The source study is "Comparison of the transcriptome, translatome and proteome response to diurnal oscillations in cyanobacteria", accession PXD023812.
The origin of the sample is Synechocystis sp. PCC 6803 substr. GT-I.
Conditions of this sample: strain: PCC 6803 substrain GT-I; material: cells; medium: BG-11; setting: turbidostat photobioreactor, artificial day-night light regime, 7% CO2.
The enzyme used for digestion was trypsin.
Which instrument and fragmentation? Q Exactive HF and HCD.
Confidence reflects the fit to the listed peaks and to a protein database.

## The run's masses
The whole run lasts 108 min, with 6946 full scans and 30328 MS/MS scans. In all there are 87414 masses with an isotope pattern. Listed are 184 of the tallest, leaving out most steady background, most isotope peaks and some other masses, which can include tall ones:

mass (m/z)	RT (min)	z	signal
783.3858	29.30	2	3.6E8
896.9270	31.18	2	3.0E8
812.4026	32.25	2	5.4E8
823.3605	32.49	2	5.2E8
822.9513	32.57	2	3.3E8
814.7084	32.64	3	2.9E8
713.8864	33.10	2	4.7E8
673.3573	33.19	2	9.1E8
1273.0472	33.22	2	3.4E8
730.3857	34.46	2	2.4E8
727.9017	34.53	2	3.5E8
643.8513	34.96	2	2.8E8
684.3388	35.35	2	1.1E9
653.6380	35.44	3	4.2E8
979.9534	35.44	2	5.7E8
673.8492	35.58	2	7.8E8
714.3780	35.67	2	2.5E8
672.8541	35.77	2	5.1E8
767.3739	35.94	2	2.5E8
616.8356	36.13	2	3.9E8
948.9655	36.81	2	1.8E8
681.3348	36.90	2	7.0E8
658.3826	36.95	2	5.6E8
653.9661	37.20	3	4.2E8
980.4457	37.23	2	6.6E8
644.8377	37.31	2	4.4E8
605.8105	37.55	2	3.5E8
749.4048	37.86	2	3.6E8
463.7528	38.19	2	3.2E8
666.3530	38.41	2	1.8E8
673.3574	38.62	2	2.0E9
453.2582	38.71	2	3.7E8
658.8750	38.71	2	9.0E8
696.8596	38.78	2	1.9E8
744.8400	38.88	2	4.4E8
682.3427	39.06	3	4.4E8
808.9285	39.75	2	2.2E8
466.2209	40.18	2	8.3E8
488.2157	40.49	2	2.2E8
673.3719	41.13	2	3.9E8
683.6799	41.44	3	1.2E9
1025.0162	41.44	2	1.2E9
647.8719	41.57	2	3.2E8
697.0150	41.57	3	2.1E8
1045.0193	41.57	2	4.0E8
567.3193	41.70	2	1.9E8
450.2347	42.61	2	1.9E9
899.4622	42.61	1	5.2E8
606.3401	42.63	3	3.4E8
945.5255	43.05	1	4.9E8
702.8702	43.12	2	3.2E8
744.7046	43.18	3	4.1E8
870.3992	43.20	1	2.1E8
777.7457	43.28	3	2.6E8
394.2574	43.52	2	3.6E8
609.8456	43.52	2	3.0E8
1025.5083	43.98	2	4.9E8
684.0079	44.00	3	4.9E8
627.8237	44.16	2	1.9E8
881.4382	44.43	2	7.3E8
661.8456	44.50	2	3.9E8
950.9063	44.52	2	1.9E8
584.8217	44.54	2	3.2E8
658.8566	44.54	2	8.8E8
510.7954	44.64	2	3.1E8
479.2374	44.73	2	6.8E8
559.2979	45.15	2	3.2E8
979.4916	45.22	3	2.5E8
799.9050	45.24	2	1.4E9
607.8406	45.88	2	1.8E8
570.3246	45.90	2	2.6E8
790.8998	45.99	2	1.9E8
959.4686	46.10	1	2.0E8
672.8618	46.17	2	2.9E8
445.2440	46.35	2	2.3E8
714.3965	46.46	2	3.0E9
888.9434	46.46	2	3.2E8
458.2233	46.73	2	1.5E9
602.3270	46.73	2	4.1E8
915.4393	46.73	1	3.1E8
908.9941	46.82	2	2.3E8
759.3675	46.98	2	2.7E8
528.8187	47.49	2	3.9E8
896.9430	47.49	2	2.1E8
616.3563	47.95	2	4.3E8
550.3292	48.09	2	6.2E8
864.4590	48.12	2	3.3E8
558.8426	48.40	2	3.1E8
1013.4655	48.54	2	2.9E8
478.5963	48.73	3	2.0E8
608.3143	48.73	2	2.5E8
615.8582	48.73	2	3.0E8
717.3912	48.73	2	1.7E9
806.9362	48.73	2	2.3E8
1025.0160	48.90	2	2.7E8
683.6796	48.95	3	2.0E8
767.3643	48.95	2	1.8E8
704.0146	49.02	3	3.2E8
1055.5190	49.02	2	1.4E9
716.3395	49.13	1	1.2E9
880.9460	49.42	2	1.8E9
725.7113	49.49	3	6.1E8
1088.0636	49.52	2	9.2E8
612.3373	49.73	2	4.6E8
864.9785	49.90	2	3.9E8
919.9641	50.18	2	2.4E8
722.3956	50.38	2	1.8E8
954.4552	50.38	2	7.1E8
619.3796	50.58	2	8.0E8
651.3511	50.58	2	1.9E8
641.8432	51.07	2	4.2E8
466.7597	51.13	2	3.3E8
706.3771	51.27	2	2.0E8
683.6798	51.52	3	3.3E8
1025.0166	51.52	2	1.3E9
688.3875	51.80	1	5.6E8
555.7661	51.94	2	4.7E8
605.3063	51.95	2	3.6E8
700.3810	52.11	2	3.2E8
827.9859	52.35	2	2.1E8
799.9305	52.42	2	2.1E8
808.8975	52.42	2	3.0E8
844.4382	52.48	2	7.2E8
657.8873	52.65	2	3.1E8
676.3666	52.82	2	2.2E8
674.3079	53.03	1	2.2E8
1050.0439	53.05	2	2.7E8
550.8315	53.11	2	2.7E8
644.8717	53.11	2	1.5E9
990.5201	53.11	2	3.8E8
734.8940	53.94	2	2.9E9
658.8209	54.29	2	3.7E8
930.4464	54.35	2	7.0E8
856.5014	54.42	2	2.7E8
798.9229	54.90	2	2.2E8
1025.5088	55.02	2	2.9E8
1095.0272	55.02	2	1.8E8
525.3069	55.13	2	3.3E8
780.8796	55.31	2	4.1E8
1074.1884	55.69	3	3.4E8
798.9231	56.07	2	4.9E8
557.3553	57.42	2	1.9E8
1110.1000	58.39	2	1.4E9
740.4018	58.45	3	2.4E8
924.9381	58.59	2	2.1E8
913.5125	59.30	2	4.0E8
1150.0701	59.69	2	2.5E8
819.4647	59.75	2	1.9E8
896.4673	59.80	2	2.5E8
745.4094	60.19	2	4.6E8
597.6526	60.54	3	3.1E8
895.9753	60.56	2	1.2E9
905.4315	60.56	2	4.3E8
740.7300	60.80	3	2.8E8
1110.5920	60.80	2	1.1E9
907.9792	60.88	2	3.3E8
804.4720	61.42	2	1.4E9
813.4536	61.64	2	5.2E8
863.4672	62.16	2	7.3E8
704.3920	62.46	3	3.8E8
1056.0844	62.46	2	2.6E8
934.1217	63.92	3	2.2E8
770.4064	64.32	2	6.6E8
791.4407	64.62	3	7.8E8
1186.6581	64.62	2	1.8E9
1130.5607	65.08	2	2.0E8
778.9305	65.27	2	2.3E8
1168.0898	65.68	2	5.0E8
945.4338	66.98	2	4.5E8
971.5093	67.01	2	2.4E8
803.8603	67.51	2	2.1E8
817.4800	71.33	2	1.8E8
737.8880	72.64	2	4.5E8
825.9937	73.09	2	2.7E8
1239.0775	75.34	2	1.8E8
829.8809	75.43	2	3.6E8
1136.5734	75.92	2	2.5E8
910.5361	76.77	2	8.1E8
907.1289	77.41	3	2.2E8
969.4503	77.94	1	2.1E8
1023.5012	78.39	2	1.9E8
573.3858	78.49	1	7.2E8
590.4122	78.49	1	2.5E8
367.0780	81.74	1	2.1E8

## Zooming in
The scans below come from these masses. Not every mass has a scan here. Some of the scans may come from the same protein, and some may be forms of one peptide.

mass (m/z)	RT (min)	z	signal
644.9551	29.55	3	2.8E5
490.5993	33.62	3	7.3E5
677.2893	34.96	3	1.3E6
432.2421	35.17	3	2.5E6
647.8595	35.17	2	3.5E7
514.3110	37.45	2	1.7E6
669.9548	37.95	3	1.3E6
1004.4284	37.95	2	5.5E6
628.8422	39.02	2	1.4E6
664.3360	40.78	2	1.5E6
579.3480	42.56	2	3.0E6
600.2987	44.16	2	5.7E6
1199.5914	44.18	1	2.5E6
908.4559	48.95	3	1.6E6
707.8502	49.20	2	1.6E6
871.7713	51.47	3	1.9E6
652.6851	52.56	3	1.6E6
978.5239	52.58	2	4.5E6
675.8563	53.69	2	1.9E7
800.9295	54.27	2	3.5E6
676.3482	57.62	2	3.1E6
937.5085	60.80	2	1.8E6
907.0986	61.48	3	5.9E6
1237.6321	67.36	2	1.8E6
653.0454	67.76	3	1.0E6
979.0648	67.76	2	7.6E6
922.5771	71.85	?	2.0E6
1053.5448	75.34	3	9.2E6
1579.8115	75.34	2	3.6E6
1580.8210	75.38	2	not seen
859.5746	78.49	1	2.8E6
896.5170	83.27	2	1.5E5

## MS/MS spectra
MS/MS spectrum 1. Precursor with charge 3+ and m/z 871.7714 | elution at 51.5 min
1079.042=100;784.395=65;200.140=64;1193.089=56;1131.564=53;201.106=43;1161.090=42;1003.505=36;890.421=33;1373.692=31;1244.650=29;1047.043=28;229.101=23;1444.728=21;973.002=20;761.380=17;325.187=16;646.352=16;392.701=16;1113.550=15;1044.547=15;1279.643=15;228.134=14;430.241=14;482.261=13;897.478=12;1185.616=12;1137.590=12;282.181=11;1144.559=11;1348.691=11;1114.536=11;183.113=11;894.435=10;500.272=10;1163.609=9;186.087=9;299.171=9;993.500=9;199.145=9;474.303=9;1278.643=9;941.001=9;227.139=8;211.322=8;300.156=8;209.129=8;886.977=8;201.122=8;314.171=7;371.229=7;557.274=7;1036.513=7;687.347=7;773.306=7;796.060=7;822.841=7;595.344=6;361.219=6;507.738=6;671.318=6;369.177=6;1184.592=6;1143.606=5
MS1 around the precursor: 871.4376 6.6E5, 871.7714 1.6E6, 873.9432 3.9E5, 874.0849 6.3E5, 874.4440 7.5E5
ID: NLPMPDGDRLGVGM[Oxidation]VFLPQEPSAR picked at isotope +1
ID confidence: 90%
From: Ferredoxin-dependent glutamate synthase 2 (gltS, P55038)
What each peak is: {"200.140": "a(2)", "201.106": "internal PM-28", "228.134": "b(2)", "229.101": "internal PM", "325.187": "b(3)", "392.701": "y(7)^2+", "430.241": "y(4)", "687.347": "y(6)", "784.395": "y(7)", "886.977": "y(16)^2+", "897.478": "y(8)", "941.001": "y(18)-64^2+", "973.002": "y(18)^2+", "1044.547": "y(9)", "1047.043": "y(20)-64^2+", "1079.042": "y(20)^2+", "1131.564": "b(21)-18^2+", "1143.606": "y(10)", "1144.559": "y(21)^2+", "1161.090": "y(22)-64^2+", "1193.089": "y(22)^2+"}

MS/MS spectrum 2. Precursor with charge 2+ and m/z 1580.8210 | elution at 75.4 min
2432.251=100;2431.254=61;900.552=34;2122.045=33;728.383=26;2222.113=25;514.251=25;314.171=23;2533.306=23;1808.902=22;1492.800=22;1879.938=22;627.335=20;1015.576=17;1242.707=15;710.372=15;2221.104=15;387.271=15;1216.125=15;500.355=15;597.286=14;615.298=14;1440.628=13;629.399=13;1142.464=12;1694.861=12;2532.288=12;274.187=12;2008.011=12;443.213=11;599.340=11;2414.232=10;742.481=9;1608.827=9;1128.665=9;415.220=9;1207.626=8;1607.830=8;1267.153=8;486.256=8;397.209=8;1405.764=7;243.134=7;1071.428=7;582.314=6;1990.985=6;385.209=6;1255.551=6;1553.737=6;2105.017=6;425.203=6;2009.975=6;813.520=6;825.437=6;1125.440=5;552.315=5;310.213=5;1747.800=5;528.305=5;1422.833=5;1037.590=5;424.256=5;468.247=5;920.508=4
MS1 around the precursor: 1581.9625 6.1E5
ID: AELEALTPIVNQANSDSYNLDSALELLVR picked at isotope +2
ID confidence: 99%
From: Ferredoxin-dependent glutamate synthase 2 (gltS, P55038)
What each peak is: {"243.134": "internal EL", "274.187": "y(2)", "310.213": "internal PIV", "314.171": "b(3)", "387.271": "y(3)", "415.220": "a(4)", "424.256": "internal PIVN", "425.203": "b(4)-18", "443.213": "b(4)", "486.256": "a(5)", "500.355": "y(4)", "514.251": "b(5)", "552.315": "internal PIVNQ", "599.340": "a(6)", "627.335": "b(6)", "629.399": "y(5)", "710.372": "b(7)-18", "728.383": "b(7)", "742.481": "y(6)", "813.520": "y(7)", "825.437": "b(8)", "900.552": "y(8)", "920.508": "b(9)-18", "1015.576": "y(9)", "1037.590": "b(10)", "1128.665": "y(10)", "1216.125": "y(22)^2+", "1242.707": "y(11)", "1405.764": "y(12)", "1492.800": "y(13)", "1607.830": "y(14)", "1608.827": "y(14) iso1", "1694.861": "y(15)", "1808.902": "y(16)", "1879.938": "y(17)", "1990.985": "y(18)-17", "2008.011": "y(18)", "2105.017": "y(19)-17", "2122.045": "y(19)", "2221.104": "y(20)", "2222.113": "y(20) iso1", "2414.232": "y(22)-17", "2431.254": "y(22)", "2432.251": "y(22) iso1", "2532.288": "y(23)", "2533.306": "y(23) iso1"}

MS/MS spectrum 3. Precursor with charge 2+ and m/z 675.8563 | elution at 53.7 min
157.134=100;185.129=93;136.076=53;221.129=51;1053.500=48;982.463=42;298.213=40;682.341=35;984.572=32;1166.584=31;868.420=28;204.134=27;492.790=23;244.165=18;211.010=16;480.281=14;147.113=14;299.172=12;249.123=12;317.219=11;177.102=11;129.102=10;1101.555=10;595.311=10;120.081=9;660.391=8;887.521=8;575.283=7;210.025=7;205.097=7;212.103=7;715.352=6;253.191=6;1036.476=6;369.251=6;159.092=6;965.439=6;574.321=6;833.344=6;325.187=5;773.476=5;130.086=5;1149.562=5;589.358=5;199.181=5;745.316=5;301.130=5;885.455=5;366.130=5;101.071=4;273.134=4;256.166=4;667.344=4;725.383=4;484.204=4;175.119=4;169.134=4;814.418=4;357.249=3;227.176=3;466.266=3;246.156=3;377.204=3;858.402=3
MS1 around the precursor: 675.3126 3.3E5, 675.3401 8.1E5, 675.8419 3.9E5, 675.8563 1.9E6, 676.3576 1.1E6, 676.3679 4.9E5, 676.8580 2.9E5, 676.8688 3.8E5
ID: AILANWSDYLGK
ID confidence: 99%
From: Ferredoxin-dependent glutamate synthase 2 (gltS, P55038)
What each peak is: {"129.102": "y(1)-18", "130.086": "y(1)-17", "136.076": "Y immonium", "147.113": "y(1)", "157.134": "a(2)", "159.092": "W immonium", "185.129": "b(2)", "199.181": "internal IL-28", "204.134": "y(2)", "227.176": "internal IL", "273.134": "internal NW-28", "298.213": "b(3)", "299.172": "internal LAN", "301.130": "internal NW", "317.219": "y(3)", "366.130": "internal SDY", "369.251": "b(4)", "466.266": "b(5)-17", "480.281": "y(4)", "575.283": "y(10)-17^2+", "595.311": "y(5)", "667.344": "precursor-17^2+", "682.341": "y(6)", "868.420": "y(7)", "965.439": "y(8)-17", "982.463": "y(8)", "1036.476": "y(9)-17", "1053.500": "y(9)", "1149.562": "y(10)-17", "1166.584": "y(10)"}
Probably mixed in: GFYPNLASEIIK [z=2] - b(2) 205.097, y(5) 589.358, y(6) 660.391, y(7) 773.476, y(8) 887.521, y(9) 984.572

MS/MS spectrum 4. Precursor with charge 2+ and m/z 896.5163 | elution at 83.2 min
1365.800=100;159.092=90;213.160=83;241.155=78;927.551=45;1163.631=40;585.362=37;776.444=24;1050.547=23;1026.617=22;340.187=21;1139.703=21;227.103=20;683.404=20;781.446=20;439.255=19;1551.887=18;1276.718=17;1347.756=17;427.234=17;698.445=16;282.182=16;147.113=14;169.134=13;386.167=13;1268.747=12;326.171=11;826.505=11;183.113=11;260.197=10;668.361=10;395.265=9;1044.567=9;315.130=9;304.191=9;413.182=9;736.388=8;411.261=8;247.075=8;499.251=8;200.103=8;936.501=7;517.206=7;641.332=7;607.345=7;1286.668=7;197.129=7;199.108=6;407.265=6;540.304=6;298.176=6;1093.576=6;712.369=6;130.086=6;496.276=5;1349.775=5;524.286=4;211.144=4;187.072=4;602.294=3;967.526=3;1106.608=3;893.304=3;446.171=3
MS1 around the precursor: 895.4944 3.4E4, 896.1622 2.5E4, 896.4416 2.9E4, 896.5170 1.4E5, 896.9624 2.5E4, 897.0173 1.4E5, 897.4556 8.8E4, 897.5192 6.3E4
ID: [Delta:H(2)C(2)]-TIWPELVTQLPDLIK
ID confidence: 75%
From: Flotillin family inner membrane protein sll1021 (sll1021, P72929), if the peptide is right
What each peak is: {"130.086": "y(1)-17", "147.113": "y(1)", "159.092": "W immonium", "199.108": "internal PE-28", "211.144": "internal LP", "213.160": "a(2)", "227.103": "internal PE", "241.155": "b(2)", "260.197": "y(2)", "326.171": "internal LPD", "340.187": "internal PEL", "413.182": "internal WPE", "427.234": "b(3)", "439.255": "internal PELV", "524.286": "b(4)", "540.304": "internal PELVT", "585.362": "y(5)", "668.361": "internal PELVTQ", "683.404": "y(12)^2+", "698.445": "y(6)", "776.444": "y(13)^2+", "826.505": "y(7)", "927.551": "y(8)", "1026.617": "y(9)", "1139.703": "y(10)", "1268.747": "y(11)", "1365.800": "y(12)", "1551.887": "y(13)"}

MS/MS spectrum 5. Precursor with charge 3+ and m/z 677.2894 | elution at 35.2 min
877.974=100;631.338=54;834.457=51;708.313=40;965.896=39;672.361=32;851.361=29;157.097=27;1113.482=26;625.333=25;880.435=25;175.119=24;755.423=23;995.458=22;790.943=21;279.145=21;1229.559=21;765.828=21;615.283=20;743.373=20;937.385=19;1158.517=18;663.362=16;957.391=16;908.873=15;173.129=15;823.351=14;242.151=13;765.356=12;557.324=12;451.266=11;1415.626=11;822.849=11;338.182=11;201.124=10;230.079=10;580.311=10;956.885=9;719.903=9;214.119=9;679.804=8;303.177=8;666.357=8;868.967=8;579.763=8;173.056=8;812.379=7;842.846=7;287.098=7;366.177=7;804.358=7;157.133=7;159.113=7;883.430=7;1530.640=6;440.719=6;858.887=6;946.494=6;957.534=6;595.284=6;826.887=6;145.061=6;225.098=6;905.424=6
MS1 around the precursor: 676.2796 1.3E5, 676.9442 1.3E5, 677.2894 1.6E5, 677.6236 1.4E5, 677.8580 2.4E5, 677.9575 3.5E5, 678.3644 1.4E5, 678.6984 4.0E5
ID: VGGN[Deamidated]GNN[Deamidated]GEAYDHYELYR
ID confidence: 98%
From: Ferredoxin-dependent glutamate synthase 2 (gltS, P55038)
What each peak is: {"145.061": "internal GN[Deamidated]-28", "157.097": "b(2)", "173.056": "internal GN[Deamidated]", "175.119": "y(1)", "214.119": "b(3)", "230.079": "internal NN[Deamidated]", "287.098": "internal N[Deamidated]GN", "338.182": "y(2)", "440.719": "y(6)^2+", "451.266": "y(3)", "579.763": "y(8)^2+", "580.311": "y(4)", "615.283": "y(9)^2+", "679.804": "y(10)^2+", "708.313": "y(11)^2+", "743.373": "y(5)", "765.828": "y(12)^2+", "822.849": "y(13)^2+", "823.351": "y(13)^2+ iso1", "842.846": "y(14)-17^2+", "851.361": "y(14)^2+", "880.435": "y(6)", "908.873": "y(15)^2+", "937.385": "y(16)^2+", "956.885": "y(17)-18^2+", "957.391": "y(17)-18^2+ iso1", "965.896": "y(17)^2+", "995.458": "y(7)", "1158.517": "y(8)", "1229.559": "y(9)", "1415.626": "y(11)", "1530.640": "y(12)"}

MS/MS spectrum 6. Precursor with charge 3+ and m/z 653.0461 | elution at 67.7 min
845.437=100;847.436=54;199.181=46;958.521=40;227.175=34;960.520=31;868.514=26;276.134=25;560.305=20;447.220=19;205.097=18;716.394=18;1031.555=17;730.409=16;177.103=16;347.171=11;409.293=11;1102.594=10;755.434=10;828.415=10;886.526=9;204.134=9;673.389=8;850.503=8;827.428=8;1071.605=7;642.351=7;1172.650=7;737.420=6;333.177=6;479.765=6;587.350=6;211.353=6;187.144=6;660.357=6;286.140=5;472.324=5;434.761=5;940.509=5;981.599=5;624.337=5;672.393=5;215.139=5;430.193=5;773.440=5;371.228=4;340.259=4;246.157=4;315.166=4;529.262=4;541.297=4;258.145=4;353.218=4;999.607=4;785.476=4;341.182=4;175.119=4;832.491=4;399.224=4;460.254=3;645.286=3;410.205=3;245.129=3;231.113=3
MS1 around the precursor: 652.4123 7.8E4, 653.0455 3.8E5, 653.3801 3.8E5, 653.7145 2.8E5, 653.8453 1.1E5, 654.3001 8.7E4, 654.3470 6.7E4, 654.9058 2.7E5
ID: LLLSTSGLTLLN[Deamidated]GLLNEGK
ID confidence: 99%
From: Flotillin family inner membrane protein sll1021 (sll1021, P72929)
What each peak is: {"187.144": "internal LT-28", "199.181": "a(2)", "204.134": "y(2)", "215.139": "internal LT", "227.175": "b(2)", "258.145": "internal SGL", "286.140": "internal LN[Deamidated]G", "315.166": "y(3)-18", "333.177": "y(3)", "340.259": "b(3)", "399.224": "internal LLN[Deamidated]G", "430.193": "y(4)-17", "447.220": "y(4)", "479.765": "y(9)^2+", "560.305": "y(5)", "672.393": "b(7)", "673.389": "y(6)", "730.409": "y(7)", "785.476": "b(8)", "827.428": "y(8)-18", "828.415": "y(8)-17", "845.437": "y(8)", "868.514": "b(9)-18", "886.526": "b(9)", "940.509": "y(9)-18", "958.521": "y(9)", "981.599": "b(10)-18", "999.607": "b(10)", "1071.605": "y(10)", "1172.650": "y(11)"}

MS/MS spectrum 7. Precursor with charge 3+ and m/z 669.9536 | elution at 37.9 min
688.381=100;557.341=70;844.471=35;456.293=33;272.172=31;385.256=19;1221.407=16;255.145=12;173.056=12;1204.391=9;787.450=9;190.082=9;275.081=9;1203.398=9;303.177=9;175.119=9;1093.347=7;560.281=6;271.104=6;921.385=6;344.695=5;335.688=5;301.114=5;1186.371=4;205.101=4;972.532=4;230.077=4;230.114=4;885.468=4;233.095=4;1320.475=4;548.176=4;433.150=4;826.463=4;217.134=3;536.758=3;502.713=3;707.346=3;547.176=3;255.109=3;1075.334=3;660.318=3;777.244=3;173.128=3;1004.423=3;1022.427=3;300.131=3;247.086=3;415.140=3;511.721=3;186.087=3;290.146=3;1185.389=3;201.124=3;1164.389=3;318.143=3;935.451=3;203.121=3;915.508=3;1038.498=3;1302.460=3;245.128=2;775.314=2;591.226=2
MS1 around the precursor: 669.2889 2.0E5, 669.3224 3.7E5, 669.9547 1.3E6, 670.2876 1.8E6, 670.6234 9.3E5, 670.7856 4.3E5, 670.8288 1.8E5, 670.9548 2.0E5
ID: GGC[Carbamidomethyl]SADNDSGDGAGVMTAIPR
ID confidence: 99%
From: Ferredoxin-dependent glutamate synthase 2 (gltS, P55038)
What each peak is: {"173.056": "internal GD", "175.119": "y(1)", "186.087": "internal GAG", "205.101": "internal MT-28", "230.077": "internal DN", "233.095": "internal MT", "247.086": "a(3)", "255.145": "y(2)-17", "272.172": "y(2)", "275.081": "b(3)", "301.114": "internal ADN", "335.688": "y(6)-18^2+", "344.695": "y(6)^2+", "385.256": "y(3)", "415.140": "b(5)-18", "433.150": "b(5)", "456.293": "y(4)", "548.176": "b(6)", "557.341": "y(5)", "688.381": "y(6)", "777.244": "b(8)", "787.450": "y(7)", "826.463": "y(8)-18", "844.471": "y(8)", "915.508": "y(9)", "972.532": "y(10)", "1004.423": "precursor^2+", "1075.334": "b(12)-18", "1093.347": "b(12)", "1164.389": "b(13)", "1203.398": "b(14)-18", "1204.391": "b(14)-17", "1221.407": "b(14)", "1302.460": "b(15)-18", "1320.475": "b(15)"}

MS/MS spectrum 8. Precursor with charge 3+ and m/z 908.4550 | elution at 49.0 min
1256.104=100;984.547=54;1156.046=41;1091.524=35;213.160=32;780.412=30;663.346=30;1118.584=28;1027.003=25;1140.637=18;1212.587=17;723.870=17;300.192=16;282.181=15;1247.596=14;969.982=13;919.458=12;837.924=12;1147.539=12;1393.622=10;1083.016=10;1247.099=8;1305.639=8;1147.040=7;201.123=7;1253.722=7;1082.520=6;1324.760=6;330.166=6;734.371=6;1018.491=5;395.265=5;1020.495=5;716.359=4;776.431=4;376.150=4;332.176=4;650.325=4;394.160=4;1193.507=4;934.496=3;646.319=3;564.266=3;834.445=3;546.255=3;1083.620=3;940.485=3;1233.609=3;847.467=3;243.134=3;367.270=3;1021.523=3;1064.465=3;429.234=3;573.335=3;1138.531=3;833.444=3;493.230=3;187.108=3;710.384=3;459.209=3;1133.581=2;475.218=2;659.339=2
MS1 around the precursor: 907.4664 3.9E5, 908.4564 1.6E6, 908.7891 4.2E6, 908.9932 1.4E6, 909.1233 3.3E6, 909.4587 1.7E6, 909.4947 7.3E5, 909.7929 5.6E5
ID: IVSLEENTYDIGRDPSSAIPIYDR
ID confidence: 99%
From: Slr1102 protein (slr1102, P72746)
What each peak is: {"187.108": "internal VS", "201.123": "internal SL", "213.160": "b(2)", "243.134": "internal LE", "282.181": "b(3)-18", "300.192": "b(3)", "330.166": "internal SLE", "332.176": "y(5)^2+", "395.265": "b(4)-18", "429.234": "internal VSLE", "459.209": "internal SLEE", "493.230": "internal TYDI", "646.319": "y(5)-17", "663.346": "y(5)", "723.870": "y(13)^2+", "776.431": "y(6)", "780.412": "y(14)^2+", "837.924": "y(15)^2+", "847.467": "y(7)", "919.458": "y(16)^2+", "934.496": "y(8)", "969.982": "y(17)^2+", "1018.491": "y(18)-17^2+", "1021.523": "y(9)", "1027.003": "y(18)^2+", "1082.520": "y(19)-18^2+", "1083.016": "y(19)-17^2+", "1091.524": "y(19)^2+", "1118.584": "y(10)", "1147.040": "y(20)-18^2+", "1147.539": "y(20)-17^2+", "1156.046": "y(20)^2+", "1212.587": "y(21)^2+", "1233.609": "y(11)", "1247.099": "y(22)-18^2+", "1247.596": "y(22)-17^2+", "1256.104": "y(22)^2+", "1305.639": "y(23)^2+"}

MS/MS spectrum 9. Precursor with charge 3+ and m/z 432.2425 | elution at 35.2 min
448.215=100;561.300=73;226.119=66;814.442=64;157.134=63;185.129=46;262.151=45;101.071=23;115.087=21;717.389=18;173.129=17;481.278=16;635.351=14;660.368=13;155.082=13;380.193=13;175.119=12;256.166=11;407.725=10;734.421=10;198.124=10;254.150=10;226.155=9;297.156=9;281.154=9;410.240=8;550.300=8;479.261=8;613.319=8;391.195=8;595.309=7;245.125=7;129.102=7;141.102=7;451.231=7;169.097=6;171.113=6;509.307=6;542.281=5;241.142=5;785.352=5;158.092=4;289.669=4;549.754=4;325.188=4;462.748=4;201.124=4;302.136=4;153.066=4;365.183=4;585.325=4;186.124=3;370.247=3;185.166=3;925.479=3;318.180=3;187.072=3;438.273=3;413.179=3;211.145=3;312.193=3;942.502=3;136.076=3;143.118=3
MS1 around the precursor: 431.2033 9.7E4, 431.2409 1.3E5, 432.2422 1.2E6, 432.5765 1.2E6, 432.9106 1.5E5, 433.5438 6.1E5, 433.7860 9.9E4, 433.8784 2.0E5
ID: ALAPQPGVLGESR
ID confidence: 99%
From: Flotillin family inner membrane protein sll1021 (sll1021, P72929)
What each peak is: {"101.071": "Q immonium", "141.102": "internal AP-28", "143.118": "internal LG-28", "155.082": "internal PG", "157.134": "a(2)", "158.092": "y(1)-17", "169.097": "internal AP", "171.113": "internal LG", "175.119": "y(1)", "185.129": "b(2)", "187.072": "internal GE", "198.124": "internal PQ-28", "226.119": "internal PQ", "245.125": "y(2)-17", "254.150": "internal PGV", "256.166": "b(3)", "262.151": "y(2)", "281.154": "y(5)^2+", "297.156": "internal APQ", "380.193": "internal PQPG", "391.195": "y(3)", "407.725": "y(8)^2+", "410.240": "internal LAPQ", "448.215": "y(4)", "462.748": "y(9)-18^2+", "479.261": "internal PQPGV", "481.278": "b(5)", "561.300": "y(5)", "635.351": "b(7)", "660.368": "y(6)", "717.389": "y(7)", "734.421": "b(8)", "814.442": "y(8)", "925.479": "y(9)-17", "942.502": "y(9)"}

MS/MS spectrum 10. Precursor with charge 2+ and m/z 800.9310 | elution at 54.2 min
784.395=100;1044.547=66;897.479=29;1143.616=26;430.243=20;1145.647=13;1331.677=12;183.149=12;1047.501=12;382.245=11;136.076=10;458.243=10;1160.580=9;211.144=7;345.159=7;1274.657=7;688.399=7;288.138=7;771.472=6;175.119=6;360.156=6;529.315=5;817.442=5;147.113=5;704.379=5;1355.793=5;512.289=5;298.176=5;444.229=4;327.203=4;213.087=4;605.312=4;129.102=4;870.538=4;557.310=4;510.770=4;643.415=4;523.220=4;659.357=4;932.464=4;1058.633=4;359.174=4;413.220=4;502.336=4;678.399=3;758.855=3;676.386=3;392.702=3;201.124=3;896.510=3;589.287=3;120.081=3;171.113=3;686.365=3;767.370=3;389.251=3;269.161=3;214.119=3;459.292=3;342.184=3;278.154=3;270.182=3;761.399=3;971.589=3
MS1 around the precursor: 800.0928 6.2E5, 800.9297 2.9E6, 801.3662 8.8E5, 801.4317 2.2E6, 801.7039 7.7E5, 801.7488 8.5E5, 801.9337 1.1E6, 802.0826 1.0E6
ID: LGVGMVFLPQEPSAR
ID confidence: 99%
From: Ferredoxin-dependent glutamate synthase 2 (gltS, P55038)
What each peak is: {"120.081": "F immonium", "171.113": "b(2)", "175.119": "y(1)", "183.149": "internal LP-28", "211.144": "internal LP", "214.119": "internal GVG", "270.182": "b(3)", "288.138": "internal VGM", "327.203": "b(4)", "345.159": "internal GVGM", "392.702": "y(7)^2+", "430.243": "y(4)", "458.243": "b(5)", "529.315": "a(6)", "557.310": "b(6)", "676.386": "a(7)", "686.365": "b(7)-18", "704.379": "b(7)", "767.370": "y(7)-17", "784.395": "y(7)", "896.510": "b(9)-18", "897.479": "y(8)", "1044.547": "y(9)", "1143.616": "y(10)", "1274.657": "y(11)", "1331.677": "y(12)"}
Probably mixed in: ESTDDITGM[Oxidation]YLIDDEGEIITR [z=3] - y(3) 389.251, y(4) 502.336, y(6) 688.399, y(7) 817.442, y(8) 932.464, y(9) 1047.501, y(10) 1160.580

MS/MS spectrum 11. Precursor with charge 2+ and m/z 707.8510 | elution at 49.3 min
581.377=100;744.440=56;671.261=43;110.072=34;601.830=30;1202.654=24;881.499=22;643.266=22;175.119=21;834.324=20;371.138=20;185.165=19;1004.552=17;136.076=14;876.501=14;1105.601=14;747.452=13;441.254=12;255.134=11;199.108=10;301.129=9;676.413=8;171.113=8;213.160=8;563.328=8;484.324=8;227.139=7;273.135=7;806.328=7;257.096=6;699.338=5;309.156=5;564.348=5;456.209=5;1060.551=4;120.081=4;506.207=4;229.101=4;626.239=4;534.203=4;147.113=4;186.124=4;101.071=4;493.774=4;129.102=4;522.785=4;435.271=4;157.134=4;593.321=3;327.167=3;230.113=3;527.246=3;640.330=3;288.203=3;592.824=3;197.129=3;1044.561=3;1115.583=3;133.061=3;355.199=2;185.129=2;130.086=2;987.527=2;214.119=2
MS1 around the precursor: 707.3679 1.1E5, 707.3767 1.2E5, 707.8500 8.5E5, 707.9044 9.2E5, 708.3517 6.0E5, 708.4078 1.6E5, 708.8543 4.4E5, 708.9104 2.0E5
ID: C[Pyro-carbamidomethyl]LNYHYPPIVR
ID confidence: 75%
From: Metalloprotease slr0863 (slr0863, P73754), if the peptide is right
What each peak is: {"110.072": "H immonium", "136.076": "Y immonium", "175.119": "y(1)", "185.165": "internal IV-28", "213.160": "internal IV", "229.101": "a(2)", "257.096": "b(2)", "273.135": "internal YH-28", "301.129": "internal YH", "371.138": "b(3)", "441.254": "y(7)^2+", "484.324": "y(4)", "506.207": "b(8)-17^2+", "522.785": "y(8)^2+", "534.203": "b(4)", "564.348": "y(5)-17", "581.377": "y(5)", "643.266": "a(5)", "671.261": "b(5)", "699.338": "precursor-17^2+", "744.440": "y(6)", "806.328": "a(6)", "834.324": "b(6)", "881.499": "y(7)", "1044.561": "y(8)"}

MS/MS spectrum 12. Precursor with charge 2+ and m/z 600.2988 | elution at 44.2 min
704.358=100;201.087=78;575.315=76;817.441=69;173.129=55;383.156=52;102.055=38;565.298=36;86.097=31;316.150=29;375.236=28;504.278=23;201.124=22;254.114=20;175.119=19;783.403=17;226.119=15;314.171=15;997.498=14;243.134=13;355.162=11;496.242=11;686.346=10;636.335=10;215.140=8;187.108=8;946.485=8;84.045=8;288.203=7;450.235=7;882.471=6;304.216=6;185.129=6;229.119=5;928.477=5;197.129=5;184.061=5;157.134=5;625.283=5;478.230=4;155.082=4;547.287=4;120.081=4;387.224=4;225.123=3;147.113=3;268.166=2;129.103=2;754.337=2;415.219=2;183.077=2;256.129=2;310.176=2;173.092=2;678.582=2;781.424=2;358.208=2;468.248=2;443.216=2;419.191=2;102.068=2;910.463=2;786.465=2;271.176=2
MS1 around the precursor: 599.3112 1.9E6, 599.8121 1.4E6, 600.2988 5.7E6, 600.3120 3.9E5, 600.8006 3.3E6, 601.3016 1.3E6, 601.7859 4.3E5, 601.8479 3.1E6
ID: [Gln->pyro-Glu]-QAAELEAESIR
ID confidence: 99%
From: Flotillin family inner membrane protein sll1021 (sll1021, P72929)
What each peak is: {"84.045": "a(1)", "86.097": "L/I immonium", "102.055": "E immonium", "155.082": "a(2)", "173.092": "internal AE-28", "175.119": "y(1)", "183.077": "b(2)", "201.087": "internal AE", "215.140": "internal EL-28", "225.123": "internal EL-18", "226.119": "a(3)", "243.134": "internal EL", "254.114": "b(3)", "271.176": "y(2)-17", "288.203": "y(2)", "314.171": "internal AEL", "355.162": "a(4)", "358.208": "y(3)-17", "375.236": "y(3)", "383.156": "b(4)", "443.216": "internal AELE", "478.230": "b(5)-18", "496.242": "b(5)", "504.278": "y(4)", "575.315": "y(5)", "625.283": "b(6)", "686.346": "y(6)-18", "704.358": "y(6)", "817.441": "y(7)", "928.477": "y(8)-18", "946.485": "y(8)"}
Probably mixed in: SLDVFAPGTYK [z=2] - y(1) 147.113, b(2) 201.124, y(2) 310.176, b(3) 316.150, b(4) 415.219, y(4) 468.248, y(5) 565.298, y(6) 636.335, y(7) 783.403, y(8) 882.471, y(9) 997.498

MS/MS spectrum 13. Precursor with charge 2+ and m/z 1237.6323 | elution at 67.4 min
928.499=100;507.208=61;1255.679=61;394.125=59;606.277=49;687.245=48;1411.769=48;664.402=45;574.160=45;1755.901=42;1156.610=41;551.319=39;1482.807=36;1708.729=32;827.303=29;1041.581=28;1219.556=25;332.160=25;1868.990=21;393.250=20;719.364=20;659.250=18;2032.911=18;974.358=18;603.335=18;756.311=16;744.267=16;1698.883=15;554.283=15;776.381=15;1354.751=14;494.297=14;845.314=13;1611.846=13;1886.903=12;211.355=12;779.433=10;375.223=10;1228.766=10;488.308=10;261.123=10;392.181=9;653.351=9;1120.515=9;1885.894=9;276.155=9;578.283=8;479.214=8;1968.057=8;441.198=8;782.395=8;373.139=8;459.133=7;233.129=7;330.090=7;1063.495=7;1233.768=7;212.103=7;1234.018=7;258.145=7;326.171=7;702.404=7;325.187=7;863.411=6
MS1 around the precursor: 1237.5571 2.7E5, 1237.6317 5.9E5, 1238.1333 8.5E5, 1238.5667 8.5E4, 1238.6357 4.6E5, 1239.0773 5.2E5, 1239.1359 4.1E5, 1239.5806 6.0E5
ID: DDYIVLGSEAGVVDLPEVDIVEK
ID confidence: 99%
From: Ferredoxin-dependent glutamate synthase 2 (gltS, P55038)
What each peak is: {"258.145": "y(2)-18", "276.155": "y(2)", "326.171": "internal DLP", "375.223": "y(3)", "392.181": "internal DYI", "394.125": "b(3)", "441.198": "internal PEVD", "479.214": "a(4)", "488.308": "y(4)", "507.208": "b(4)", "554.283": "internal PEVDI", "578.283": "a(5)", "603.335": "y(5)", "606.277": "b(5)", "653.351": "internal PEVDIV", "702.404": "y(6)", "719.364": "b(6)", "776.381": "b(7)", "863.411": "b(8)", "928.499": "y(8)", "1041.581": "y(9)", "1063.495": "b(10)", "1120.515": "b(11)", "1156.610": "y(10)", "1255.679": "y(11)", "1354.751": "y(12)", "1411.769": "y(13)", "1482.807": "y(14)", "1611.846": "y(15)", "1698.883": "y(16)", "1755.901": "y(17)", "1868.990": "y(18)", "1968.057": "y(19)"}

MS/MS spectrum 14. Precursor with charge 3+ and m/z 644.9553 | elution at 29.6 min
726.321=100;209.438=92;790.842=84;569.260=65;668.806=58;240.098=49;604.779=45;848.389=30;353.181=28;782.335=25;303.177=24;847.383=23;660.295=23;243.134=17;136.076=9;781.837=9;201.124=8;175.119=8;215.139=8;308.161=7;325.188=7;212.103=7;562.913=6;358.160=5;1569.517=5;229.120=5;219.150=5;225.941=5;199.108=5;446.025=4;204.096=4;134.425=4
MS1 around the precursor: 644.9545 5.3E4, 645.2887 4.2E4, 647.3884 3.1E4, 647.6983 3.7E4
ID: [Gln->pyro-Glu]-QQLEDQAPREC[Carbamidomethyl]YEQR
ID confidence: 99%
From: Thymidylate kinase (tmk, Q55593)
What each peak is: {"136.076": "Y immonium", "175.119": "y(1)", "212.103": "a(2)", "215.139": "internal LE-28", "240.098": "b(2)", "243.134": "internal LE", "303.177": "y(2)", "325.188": "a(3)", "353.181": "b(3)", "358.160": "internal LED", "569.260": "y(8)^2+", "604.779": "y(9)^2+", "660.295": "y(10)-17^2+", "668.806": "y(10)^2+", "726.321": "y(11)^2+", "781.837": "y(12)-18^2+", "782.335": "y(12)-17^2+", "790.842": "y(12)^2+", "847.383": "y(13)^2+"}

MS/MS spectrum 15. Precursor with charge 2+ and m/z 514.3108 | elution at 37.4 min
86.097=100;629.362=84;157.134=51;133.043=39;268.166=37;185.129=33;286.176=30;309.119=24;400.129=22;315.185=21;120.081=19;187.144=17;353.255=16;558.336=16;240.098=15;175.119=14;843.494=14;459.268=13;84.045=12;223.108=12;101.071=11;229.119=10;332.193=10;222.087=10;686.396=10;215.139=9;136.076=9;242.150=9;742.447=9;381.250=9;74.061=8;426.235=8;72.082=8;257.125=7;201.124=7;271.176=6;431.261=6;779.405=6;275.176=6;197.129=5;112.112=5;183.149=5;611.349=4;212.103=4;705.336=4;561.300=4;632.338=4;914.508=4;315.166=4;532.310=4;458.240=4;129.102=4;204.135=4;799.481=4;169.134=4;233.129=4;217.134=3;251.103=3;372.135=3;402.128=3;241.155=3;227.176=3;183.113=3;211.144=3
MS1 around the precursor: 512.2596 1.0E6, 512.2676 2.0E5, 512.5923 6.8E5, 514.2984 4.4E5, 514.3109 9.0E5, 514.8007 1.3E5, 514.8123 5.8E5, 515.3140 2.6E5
ID: ALTLPTVQGK
ID confidence: 99%
From: Metalloprotease slr0863 (slr0863, P73754)
What each peak is: {"72.082": "V immonium", "74.061": "T immonium", "84.045": "Q-17 immonium", "86.097": "L/I immonium", "101.071": "Q immonium", "129.102": "y(1)-18", "157.134": "a(2)", "183.113": "internal TV-18", "183.149": "internal LP-28", "185.129": "b(2)", "187.144": "internal LT-28", "197.129": "internal LT-18", "201.124": "internal TV", "204.135": "y(2)", "211.144": "internal LP", "215.139": "internal LT", "268.166": "b(3)-18", "286.176": "b(3)", "315.166": "y(3)-17", "315.185": "y(6)^2+", "332.193": "y(3)", "381.250": "b(4)-18", "426.235": "internal PTVQ", "431.261": "y(4)", "532.310": "y(5)", "611.349": "y(6)-18", "629.362": "y(6)", "742.447": "y(7)", "843.494": "y(8)"}

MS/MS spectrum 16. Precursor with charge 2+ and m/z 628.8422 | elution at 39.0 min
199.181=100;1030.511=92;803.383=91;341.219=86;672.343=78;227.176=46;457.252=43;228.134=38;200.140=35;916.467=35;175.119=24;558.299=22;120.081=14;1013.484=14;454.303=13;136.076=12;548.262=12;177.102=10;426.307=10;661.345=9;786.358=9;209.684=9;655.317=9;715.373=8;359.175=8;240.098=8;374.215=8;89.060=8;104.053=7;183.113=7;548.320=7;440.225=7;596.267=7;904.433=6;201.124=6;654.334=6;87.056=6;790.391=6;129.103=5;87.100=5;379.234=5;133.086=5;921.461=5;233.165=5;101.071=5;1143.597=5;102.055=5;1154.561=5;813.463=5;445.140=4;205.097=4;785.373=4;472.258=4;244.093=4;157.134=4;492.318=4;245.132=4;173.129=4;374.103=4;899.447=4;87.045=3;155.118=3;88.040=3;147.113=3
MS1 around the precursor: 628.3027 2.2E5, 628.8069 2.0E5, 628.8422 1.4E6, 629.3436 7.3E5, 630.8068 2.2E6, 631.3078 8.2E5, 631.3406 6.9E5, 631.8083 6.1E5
ID: IINLMNTPANR
ID confidence: 99%
From: Slr0226 protein (slr0226, Q55698)
What each peak is: {"87.056": "N immonium", "104.053": "M immonium", "175.119": "y(1)", "199.181": "a(2)", "200.140": "internal IN-28", "227.176": "b(2)", "228.134": "internal IN", "245.132": "internal LM", "341.219": "b(3)", "359.175": "internal NLM", "426.307": "a(4)", "440.225": "y(4)-17", "454.303": "b(4)", "457.252": "y(4)", "472.258": "internal INLM", "558.299": "y(5)", "654.334": "y(6)-18", "655.317": "y(6)-17", "672.343": "y(6)", "785.373": "y(7)-18", "786.358": "y(7)-17", "803.383": "y(7)", "899.447": "y(8)-17", "916.467": "y(8)", "1013.484": "y(9)-17", "1030.511": "y(9)", "1143.597": "y(10)"}

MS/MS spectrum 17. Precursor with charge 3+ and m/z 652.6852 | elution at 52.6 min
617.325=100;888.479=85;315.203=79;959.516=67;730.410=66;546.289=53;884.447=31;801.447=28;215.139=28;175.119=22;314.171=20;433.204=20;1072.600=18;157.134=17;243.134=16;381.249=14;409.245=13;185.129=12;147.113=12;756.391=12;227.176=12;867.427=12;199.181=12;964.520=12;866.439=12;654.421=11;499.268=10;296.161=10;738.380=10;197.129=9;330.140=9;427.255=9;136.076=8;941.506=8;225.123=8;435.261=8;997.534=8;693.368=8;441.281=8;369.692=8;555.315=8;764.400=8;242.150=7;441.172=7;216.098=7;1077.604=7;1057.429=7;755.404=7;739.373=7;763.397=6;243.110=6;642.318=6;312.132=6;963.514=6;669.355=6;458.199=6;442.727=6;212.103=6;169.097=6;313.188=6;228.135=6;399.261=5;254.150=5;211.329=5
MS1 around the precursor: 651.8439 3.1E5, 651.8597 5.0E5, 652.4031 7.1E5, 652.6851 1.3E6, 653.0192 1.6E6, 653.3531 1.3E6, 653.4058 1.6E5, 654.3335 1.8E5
ID: ELAIQNSQIASAIALEER
ID confidence: 99%
From: Flotillin family inner membrane protein sll1021 (sll1021, P72929)
What each peak is: {"157.134": "internal LA-28", "175.119": "y(1)", "185.129": "internal LA", "215.139": "a(2)", "216.098": "internal SQ", "225.123": "b(2)-18", "242.150": "internal IQ", "243.110": "internal QN", "243.134": "b(2)", "296.161": "b(3)-18", "312.132": "internal QNS-18", "313.188": "internal AIQ", "314.171": "b(3)", "330.140": "internal QNS", "399.261": "a(4)", "409.245": "b(4)-18", "427.255": "b(4)", "433.204": "y(3)", "458.199": "internal QNSQ", "546.289": "y(4)", "555.315": "b(5)", "617.325": "y(5)", "669.355": "b(6)", "730.410": "y(6)", "738.380": "b(7)-18", "756.391": "b(7)", "801.447": "y(7)", "866.439": "b(8)-18", "867.427": "b(8)-17", "884.447": "b(8)", "888.479": "y(8)", "941.506": "y(9)-18", "959.516": "y(9)", "997.534": "b(9)", "1072.600": "y(10)"}

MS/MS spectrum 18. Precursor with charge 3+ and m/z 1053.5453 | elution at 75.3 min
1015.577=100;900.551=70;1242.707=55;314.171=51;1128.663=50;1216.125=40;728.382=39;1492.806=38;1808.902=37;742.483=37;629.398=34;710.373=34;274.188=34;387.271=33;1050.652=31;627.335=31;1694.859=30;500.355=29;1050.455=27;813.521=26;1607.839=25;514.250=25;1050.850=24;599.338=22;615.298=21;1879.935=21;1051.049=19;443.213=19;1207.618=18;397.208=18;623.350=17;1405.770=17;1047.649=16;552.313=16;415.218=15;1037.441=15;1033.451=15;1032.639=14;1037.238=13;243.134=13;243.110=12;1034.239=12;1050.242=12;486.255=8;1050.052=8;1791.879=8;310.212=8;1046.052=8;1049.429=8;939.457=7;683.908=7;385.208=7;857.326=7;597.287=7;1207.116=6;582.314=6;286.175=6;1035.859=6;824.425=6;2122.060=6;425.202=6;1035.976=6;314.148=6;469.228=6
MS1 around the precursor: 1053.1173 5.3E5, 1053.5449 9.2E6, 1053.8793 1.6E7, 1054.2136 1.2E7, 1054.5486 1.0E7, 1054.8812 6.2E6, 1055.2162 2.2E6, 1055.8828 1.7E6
ID: AELEALTPIVNQANSDSYNLDSALELLVR
ID confidence: 99%
From: Ferredoxin-dependent glutamate synthase 2 (gltS, P55038)
What each peak is: {"243.110": "internal NQ", "243.134": "internal EL", "274.188": "y(2)", "286.175": "a(3)", "310.212": "internal PIV", "314.148": "internal NQA", "314.171": "b(3)", "387.271": "y(3)", "415.218": "a(4)", "425.202": "b(4)-18", "443.213": "b(4)", "486.255": "a(5)", "500.355": "y(4)", "514.250": "b(5)", "552.313": "internal PIVNQ", "599.338": "a(6)", "623.350": "internal PIVNQA", "627.335": "b(6)", "629.398": "y(5)", "710.373": "b(7)-18", "728.382": "b(7)", "742.483": "y(6)", "813.521": "y(7)", "900.551": "y(8)", "1015.577": "y(9)", "1128.663": "y(10)", "1207.116": "y(22)-18^2+", "1207.618": "y(22)-17^2+", "1216.125": "y(22)^2+", "1242.707": "y(11)", "1405.770": "y(12)", "1492.806": "y(13)", "1607.839": "y(14)", "1694.859": "y(15)", "1791.879": "y(16)-17", "1808.902": "y(16)", "1879.935": "y(17)"}

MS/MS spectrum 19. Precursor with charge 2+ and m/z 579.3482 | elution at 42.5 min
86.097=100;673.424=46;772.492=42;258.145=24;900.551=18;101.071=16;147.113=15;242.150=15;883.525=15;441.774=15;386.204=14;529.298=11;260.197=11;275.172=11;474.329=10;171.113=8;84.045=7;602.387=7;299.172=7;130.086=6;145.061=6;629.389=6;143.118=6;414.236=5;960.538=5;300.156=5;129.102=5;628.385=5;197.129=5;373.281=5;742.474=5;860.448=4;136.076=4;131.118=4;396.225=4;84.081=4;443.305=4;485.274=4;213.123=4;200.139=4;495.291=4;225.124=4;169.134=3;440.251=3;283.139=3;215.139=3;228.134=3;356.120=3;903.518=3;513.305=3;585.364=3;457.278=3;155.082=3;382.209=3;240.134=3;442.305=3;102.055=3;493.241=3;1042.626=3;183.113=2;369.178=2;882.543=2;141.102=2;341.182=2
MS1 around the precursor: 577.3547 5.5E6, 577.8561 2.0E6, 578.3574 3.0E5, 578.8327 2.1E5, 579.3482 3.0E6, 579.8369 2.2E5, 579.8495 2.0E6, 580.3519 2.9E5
ID: SGLQVAQTILK
ID confidence: 99%
From: PhoH-like protein (slr2047, P73090)
What each peak is: {"84.045": "Q-17 immonium", "84.081": "K-17 immonium", "86.097": "L/I immonium", "101.071": "Q immonium", "129.102": "y(1)-18", "130.086": "y(1)-17", "143.118": "internal GL-28", "145.061": "b(2)", "147.113": "y(1)", "171.113": "internal GL", "197.129": "internal TI-18", "200.139": "internal QV-28", "215.139": "internal TI", "228.134": "internal QV", "240.134": "b(3)-18", "242.150": "internal LQ", "258.145": "b(3)", "260.197": "y(2)", "299.172": "internal GLQ", "369.178": "b(4)-17", "373.281": "y(3)", "386.204": "b(4)", "414.236": "internal AQTI", "441.774": "y(8)-18^2+", "457.278": "a(5)", "474.329": "y(4)", "485.274": "b(5)", "585.364": "y(5)-17", "602.387": "y(5)", "673.424": "y(6)", "772.492": "y(7)", "882.543": "y(8)-18", "883.525": "y(8)-17", "900.551": "y(8)"}

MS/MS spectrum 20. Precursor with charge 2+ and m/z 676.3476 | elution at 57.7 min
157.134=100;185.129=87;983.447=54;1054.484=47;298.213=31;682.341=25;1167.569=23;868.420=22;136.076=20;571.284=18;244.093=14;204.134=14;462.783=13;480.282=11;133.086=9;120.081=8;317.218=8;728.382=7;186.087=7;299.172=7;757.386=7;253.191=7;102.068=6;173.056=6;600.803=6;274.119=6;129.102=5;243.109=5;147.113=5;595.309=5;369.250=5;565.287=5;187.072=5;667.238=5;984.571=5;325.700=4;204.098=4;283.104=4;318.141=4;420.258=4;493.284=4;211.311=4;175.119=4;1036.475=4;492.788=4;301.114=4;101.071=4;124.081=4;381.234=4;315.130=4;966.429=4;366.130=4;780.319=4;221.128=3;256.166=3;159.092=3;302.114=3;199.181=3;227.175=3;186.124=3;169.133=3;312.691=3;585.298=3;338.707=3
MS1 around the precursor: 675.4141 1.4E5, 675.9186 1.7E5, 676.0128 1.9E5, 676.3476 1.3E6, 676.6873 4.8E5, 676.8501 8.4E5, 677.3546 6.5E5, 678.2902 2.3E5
Against scan 3, the neutral mass is about 0.98 Da heavier. The peaks in common include scan 3's b(4), y(1), y(2), y(3), y(4), y(5), y(6) and y(7). Moved by the same mass: scan 3's y(8) to 983.447, y(9) to 1054.484, y(10) to 1167.569.
ID: AILAN[Deamidated]WSDYLGK
ID confidence: 99%
From: Ferredoxin-dependent glutamate synthase 2 (gltS, P55038)
What each peak is: {"129.102": "y(1)-18", "136.076": "Y immonium", "147.113": "y(1)", "157.134": "a(2)", "159.092": "W immonium", "185.129": "b(2)", "186.124": "y(2)-18", "187.072": "internal AN[Deamidated]", "199.181": "internal IL-28", "204.134": "y(2)", "227.175": "internal IL", "274.119": "internal WS", "298.213": "b(3)", "302.114": "internal N[Deamidated]W", "317.218": "y(3)", "366.130": "internal SDY", "369.250": "b(4)", "480.282": "y(4)", "595.309": "y(5)", "682.341": "y(6)", "757.386": "b(7)", "868.420": "y(7)", "966.429": "y(8)-17", "983.447": "y(8)", "1036.475": "y(9)-18", "1054.484": "y(9)", "1167.569": "y(10)"}

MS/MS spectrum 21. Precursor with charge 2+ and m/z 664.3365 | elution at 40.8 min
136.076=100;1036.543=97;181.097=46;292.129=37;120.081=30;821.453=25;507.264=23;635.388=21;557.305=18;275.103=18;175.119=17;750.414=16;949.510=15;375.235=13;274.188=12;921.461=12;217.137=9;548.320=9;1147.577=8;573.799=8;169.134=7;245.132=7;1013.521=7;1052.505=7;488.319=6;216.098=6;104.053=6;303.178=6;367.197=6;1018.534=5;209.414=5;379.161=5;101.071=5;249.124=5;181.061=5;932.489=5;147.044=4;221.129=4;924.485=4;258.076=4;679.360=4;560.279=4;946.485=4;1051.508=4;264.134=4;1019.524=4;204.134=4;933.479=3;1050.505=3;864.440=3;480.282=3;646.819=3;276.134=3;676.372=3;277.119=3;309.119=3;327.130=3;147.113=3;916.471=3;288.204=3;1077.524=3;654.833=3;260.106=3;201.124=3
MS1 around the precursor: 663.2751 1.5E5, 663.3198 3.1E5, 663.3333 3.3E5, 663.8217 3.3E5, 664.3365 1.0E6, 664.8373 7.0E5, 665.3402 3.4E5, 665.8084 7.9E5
ID: YQSQADFISIR
ID confidence: 99%
From: Metalloprotease slr0863 (slr0863, P73754)
What each peak is: {"101.071": "Q immonium", "120.081": "F immonium", "136.076": "Y immonium", "175.119": "y(1)", "201.124": "internal IS", "216.098": "internal QS", "264.134": "a(2)", "275.103": "b(2)-17", "288.204": "y(2)", "292.129": "b(2)", "367.197": "y(6)-17^2+", "375.235": "y(3)", "379.161": "b(3)", "488.319": "y(4)", "573.799": "y(10)-18^2+", "635.388": "y(5)", "750.414": "y(6)", "821.453": "y(7)", "932.489": "y(8)-17", "949.510": "y(8)", "1018.534": "y(9)-18", "1019.524": "y(9)-17", "1036.543": "y(9)", "1147.577": "y(10)-17"}
Probably mixed in: AGFEGGQMPLYR [z=2] - b(3) 276.134, y(4) 548.320, y(5) 679.360, y(7) 864.440, y(8) 921.461, y(9) 1050.505

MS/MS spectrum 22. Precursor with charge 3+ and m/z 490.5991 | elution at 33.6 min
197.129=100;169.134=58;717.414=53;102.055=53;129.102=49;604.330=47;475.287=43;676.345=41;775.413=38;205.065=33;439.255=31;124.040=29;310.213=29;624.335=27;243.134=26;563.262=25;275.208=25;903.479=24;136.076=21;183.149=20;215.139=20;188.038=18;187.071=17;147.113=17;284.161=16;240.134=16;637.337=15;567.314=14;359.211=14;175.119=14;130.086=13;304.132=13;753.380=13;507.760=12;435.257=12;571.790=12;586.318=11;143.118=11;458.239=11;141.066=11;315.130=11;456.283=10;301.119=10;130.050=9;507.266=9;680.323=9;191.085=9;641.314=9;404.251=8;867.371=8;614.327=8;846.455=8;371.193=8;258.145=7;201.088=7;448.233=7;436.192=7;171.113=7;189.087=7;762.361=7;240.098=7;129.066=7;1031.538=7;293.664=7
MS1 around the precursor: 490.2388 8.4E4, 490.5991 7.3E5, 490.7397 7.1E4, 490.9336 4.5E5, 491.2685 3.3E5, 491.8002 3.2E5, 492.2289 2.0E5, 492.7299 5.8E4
ID: [Delta:H(2)C(2)]-VAIEQGELEAEKK
ID confidence: 90%
From: Flotillin family inner membrane protein sll1021 (sll1021, P72929)
What each peak is: {"102.055": "E immonium", "129.102": "y(1)-18", "130.086": "y(1)-17", "147.113": "y(1)", "169.134": "a(2)", "187.071": "internal GE", "197.129": "b(2)", "201.088": "internal EA", "215.139": "internal IE-28", "240.134": "internal EK-18", "243.134": "internal IE", "258.145": "internal EK", "275.208": "y(2)", "293.664": "y(5)-18^2+", "310.213": "b(3)", "315.130": "internal EQG", "359.211": "y(6)^2+", "371.193": "internal IEQ", "404.251": "y(3)", "439.255": "b(4)", "475.287": "y(4)", "507.266": "y(9)-18^2+", "507.760": "y(9)-17^2+", "567.314": "b(5)", "571.790": "y(10)-18^2+", "586.318": "y(5)-18", "604.330": "y(5)", "624.335": "b(6)", "637.337": "y(11)^2+", "717.414": "y(6)", "753.380": "b(7)", "846.455": "y(7)", "903.479": "y(8)", "1031.538": "y(9)"}

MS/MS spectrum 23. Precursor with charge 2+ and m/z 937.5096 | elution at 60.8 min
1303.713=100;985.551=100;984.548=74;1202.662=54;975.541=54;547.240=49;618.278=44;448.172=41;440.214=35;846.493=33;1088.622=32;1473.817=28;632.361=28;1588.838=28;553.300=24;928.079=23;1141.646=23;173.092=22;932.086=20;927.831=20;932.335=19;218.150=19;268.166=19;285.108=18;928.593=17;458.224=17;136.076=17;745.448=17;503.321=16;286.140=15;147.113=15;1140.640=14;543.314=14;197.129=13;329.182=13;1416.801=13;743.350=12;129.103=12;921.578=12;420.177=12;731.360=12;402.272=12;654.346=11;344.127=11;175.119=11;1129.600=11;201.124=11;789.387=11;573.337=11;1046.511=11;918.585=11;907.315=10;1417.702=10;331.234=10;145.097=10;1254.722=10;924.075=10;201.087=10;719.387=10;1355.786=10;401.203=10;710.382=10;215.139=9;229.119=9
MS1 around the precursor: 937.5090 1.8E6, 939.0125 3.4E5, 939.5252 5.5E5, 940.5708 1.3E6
ID: ATIDGLTNLETIETAIAK
ID confidence: 99%
From: A-adding tRNA nucleotidyltransferase (sll1253, P74081)
What each peak is: {"129.103": "y(1)-18", "145.097": "a(2)", "147.113": "y(1)", "173.092": "b(2)", "197.129": "internal TI-18", "201.124": "y(2)-17", "215.139": "internal TI", "218.150": "y(2)", "229.119": "internal ID", "268.166": "b(3)-18", "286.140": "internal IDG", "329.182": "internal LTN", "331.234": "y(3)", "401.203": "b(4)", "402.272": "y(4)", "440.214": "b(5)-18", "458.224": "b(5)", "503.321": "y(5)", "553.300": "b(6)-18", "632.361": "y(6)", "654.346": "b(7)-18", "745.448": "y(7)", "846.493": "y(8)", "975.541": "y(9)", "1088.622": "y(10)", "1202.662": "y(11)", "1303.713": "y(12)", "1416.801": "y(13)", "1473.817": "y(14)", "1588.838": "y(15)"}

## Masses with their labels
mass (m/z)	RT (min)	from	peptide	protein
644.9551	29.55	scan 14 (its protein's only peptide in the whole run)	[Gln->pyro-Glu]-QQLEDQAPREC[Carbamidomethyl]YEQR	tmk (rests on one peptide)
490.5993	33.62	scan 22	[Delta:H(2)C(2)]-VAIEQGELEAEKK	sll1021
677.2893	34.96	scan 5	VGGN[Deamidated]GNN[Deamidated]GEAYDHYELYR	gltS
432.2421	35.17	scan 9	ALAPQPGVLGESR	sll1021
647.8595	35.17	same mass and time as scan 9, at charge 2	ALAPQPGVLGESR	sll1021
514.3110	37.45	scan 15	ALTLPTVQGK	slr0863
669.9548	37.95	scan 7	GGC[Carbamidomethyl]SADNDSGDGAGVMTAIPR	gltS
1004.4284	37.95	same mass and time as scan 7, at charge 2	GGC[Carbamidomethyl]SADNDSGDGAGVMTAIPR	gltS
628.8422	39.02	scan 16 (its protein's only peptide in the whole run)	IINLMNTPANR	Slr0226 protein (Q55698) (rests on one peptide)
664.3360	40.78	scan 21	YQSQADFISIR	slr0863
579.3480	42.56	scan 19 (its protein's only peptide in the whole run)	SGLQVAQTILK	slr2047 (rests on one peptide)
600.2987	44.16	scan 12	[Gln->pyro-Glu]-QAAELEAESIR	sll1021
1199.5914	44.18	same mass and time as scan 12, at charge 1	[Gln->pyro-Glu]-QAAELEAESIR	sll1021
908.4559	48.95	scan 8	IVSLEENTYDIGRDPSSAIPIYDR	Slr1102 protein (P72746)
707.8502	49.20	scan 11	C[Pyro-carbamidomethyl]LNYHYPPIVR (uncertain)	slr0863, if the peptide is right
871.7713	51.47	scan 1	NLPMPDGDRLGVGM[Oxidation]VFLPQEPSAR picked at isotope +1	gltS
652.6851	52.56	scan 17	ELAIQNSQIASAIALEER	sll1021
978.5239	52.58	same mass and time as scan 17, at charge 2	ELAIQNSQIASAIALEER	sll1021
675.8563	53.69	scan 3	AILANWSDYLGK	gltS
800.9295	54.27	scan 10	LGVGMVFLPQEPSAR	gltS
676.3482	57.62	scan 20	AILAN[Deamidated]WSDYLGK	gltS
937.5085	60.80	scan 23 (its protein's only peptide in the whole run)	ATIDGLTNLETIETAIAK	sll1253 (rests on one peptide)
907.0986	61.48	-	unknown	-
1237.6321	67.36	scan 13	DDYIVLGSEAGVVDLPEVDIVEK	gltS
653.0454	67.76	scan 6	LLLSTSGLTLLN[Deamidated]GLLNEGK	sll1021
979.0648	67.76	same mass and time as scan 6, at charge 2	LLLSTSGLTLLN[Deamidated]GLLNEGK	sll1021
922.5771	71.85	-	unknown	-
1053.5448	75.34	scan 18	AELEALTPIVNQANSDSYNLDSALELLVR	gltS
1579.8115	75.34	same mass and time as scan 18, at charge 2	AELEALTPIVNQANSDSYNLDSALELLVR	gltS
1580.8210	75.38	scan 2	AELEALTPIVNQANSDSYNLDSALELLVR picked at isotope +2	gltS
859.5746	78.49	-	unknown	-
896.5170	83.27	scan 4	[Delta:H(2)C(2)]-TIWPELVTQLPDLIK (uncertain)	sll1021, if the peptide is right

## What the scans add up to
- Scans 1, 2, 3, 5, 7, 10, 13, 18 and 20: 7 peptides of Ferredoxin-dependent glutamate synthase 2 (gltS, P55038). These scans cover residues 68-88, 99-122, 291-319, 395-417, 850-867 and 1515-1526 of its 1556 residues.
- Scans 6, 9, 12, 17 and 22: 5 peptides of Flotillin family inner membrane protein sll1021 (sll1021, P72929). These scans cover residues 283-295, 366-383, 510-520, 574-586 and 609-627 of its 673 residues. Scan 4 may belong here too.
- Scans 15 and 21: 2 peptides of Metalloprotease slr0863 (slr0863, P73754). These scans cover residues 17-27 and 219-228 of its 463 residues. Scan 11 may belong here too.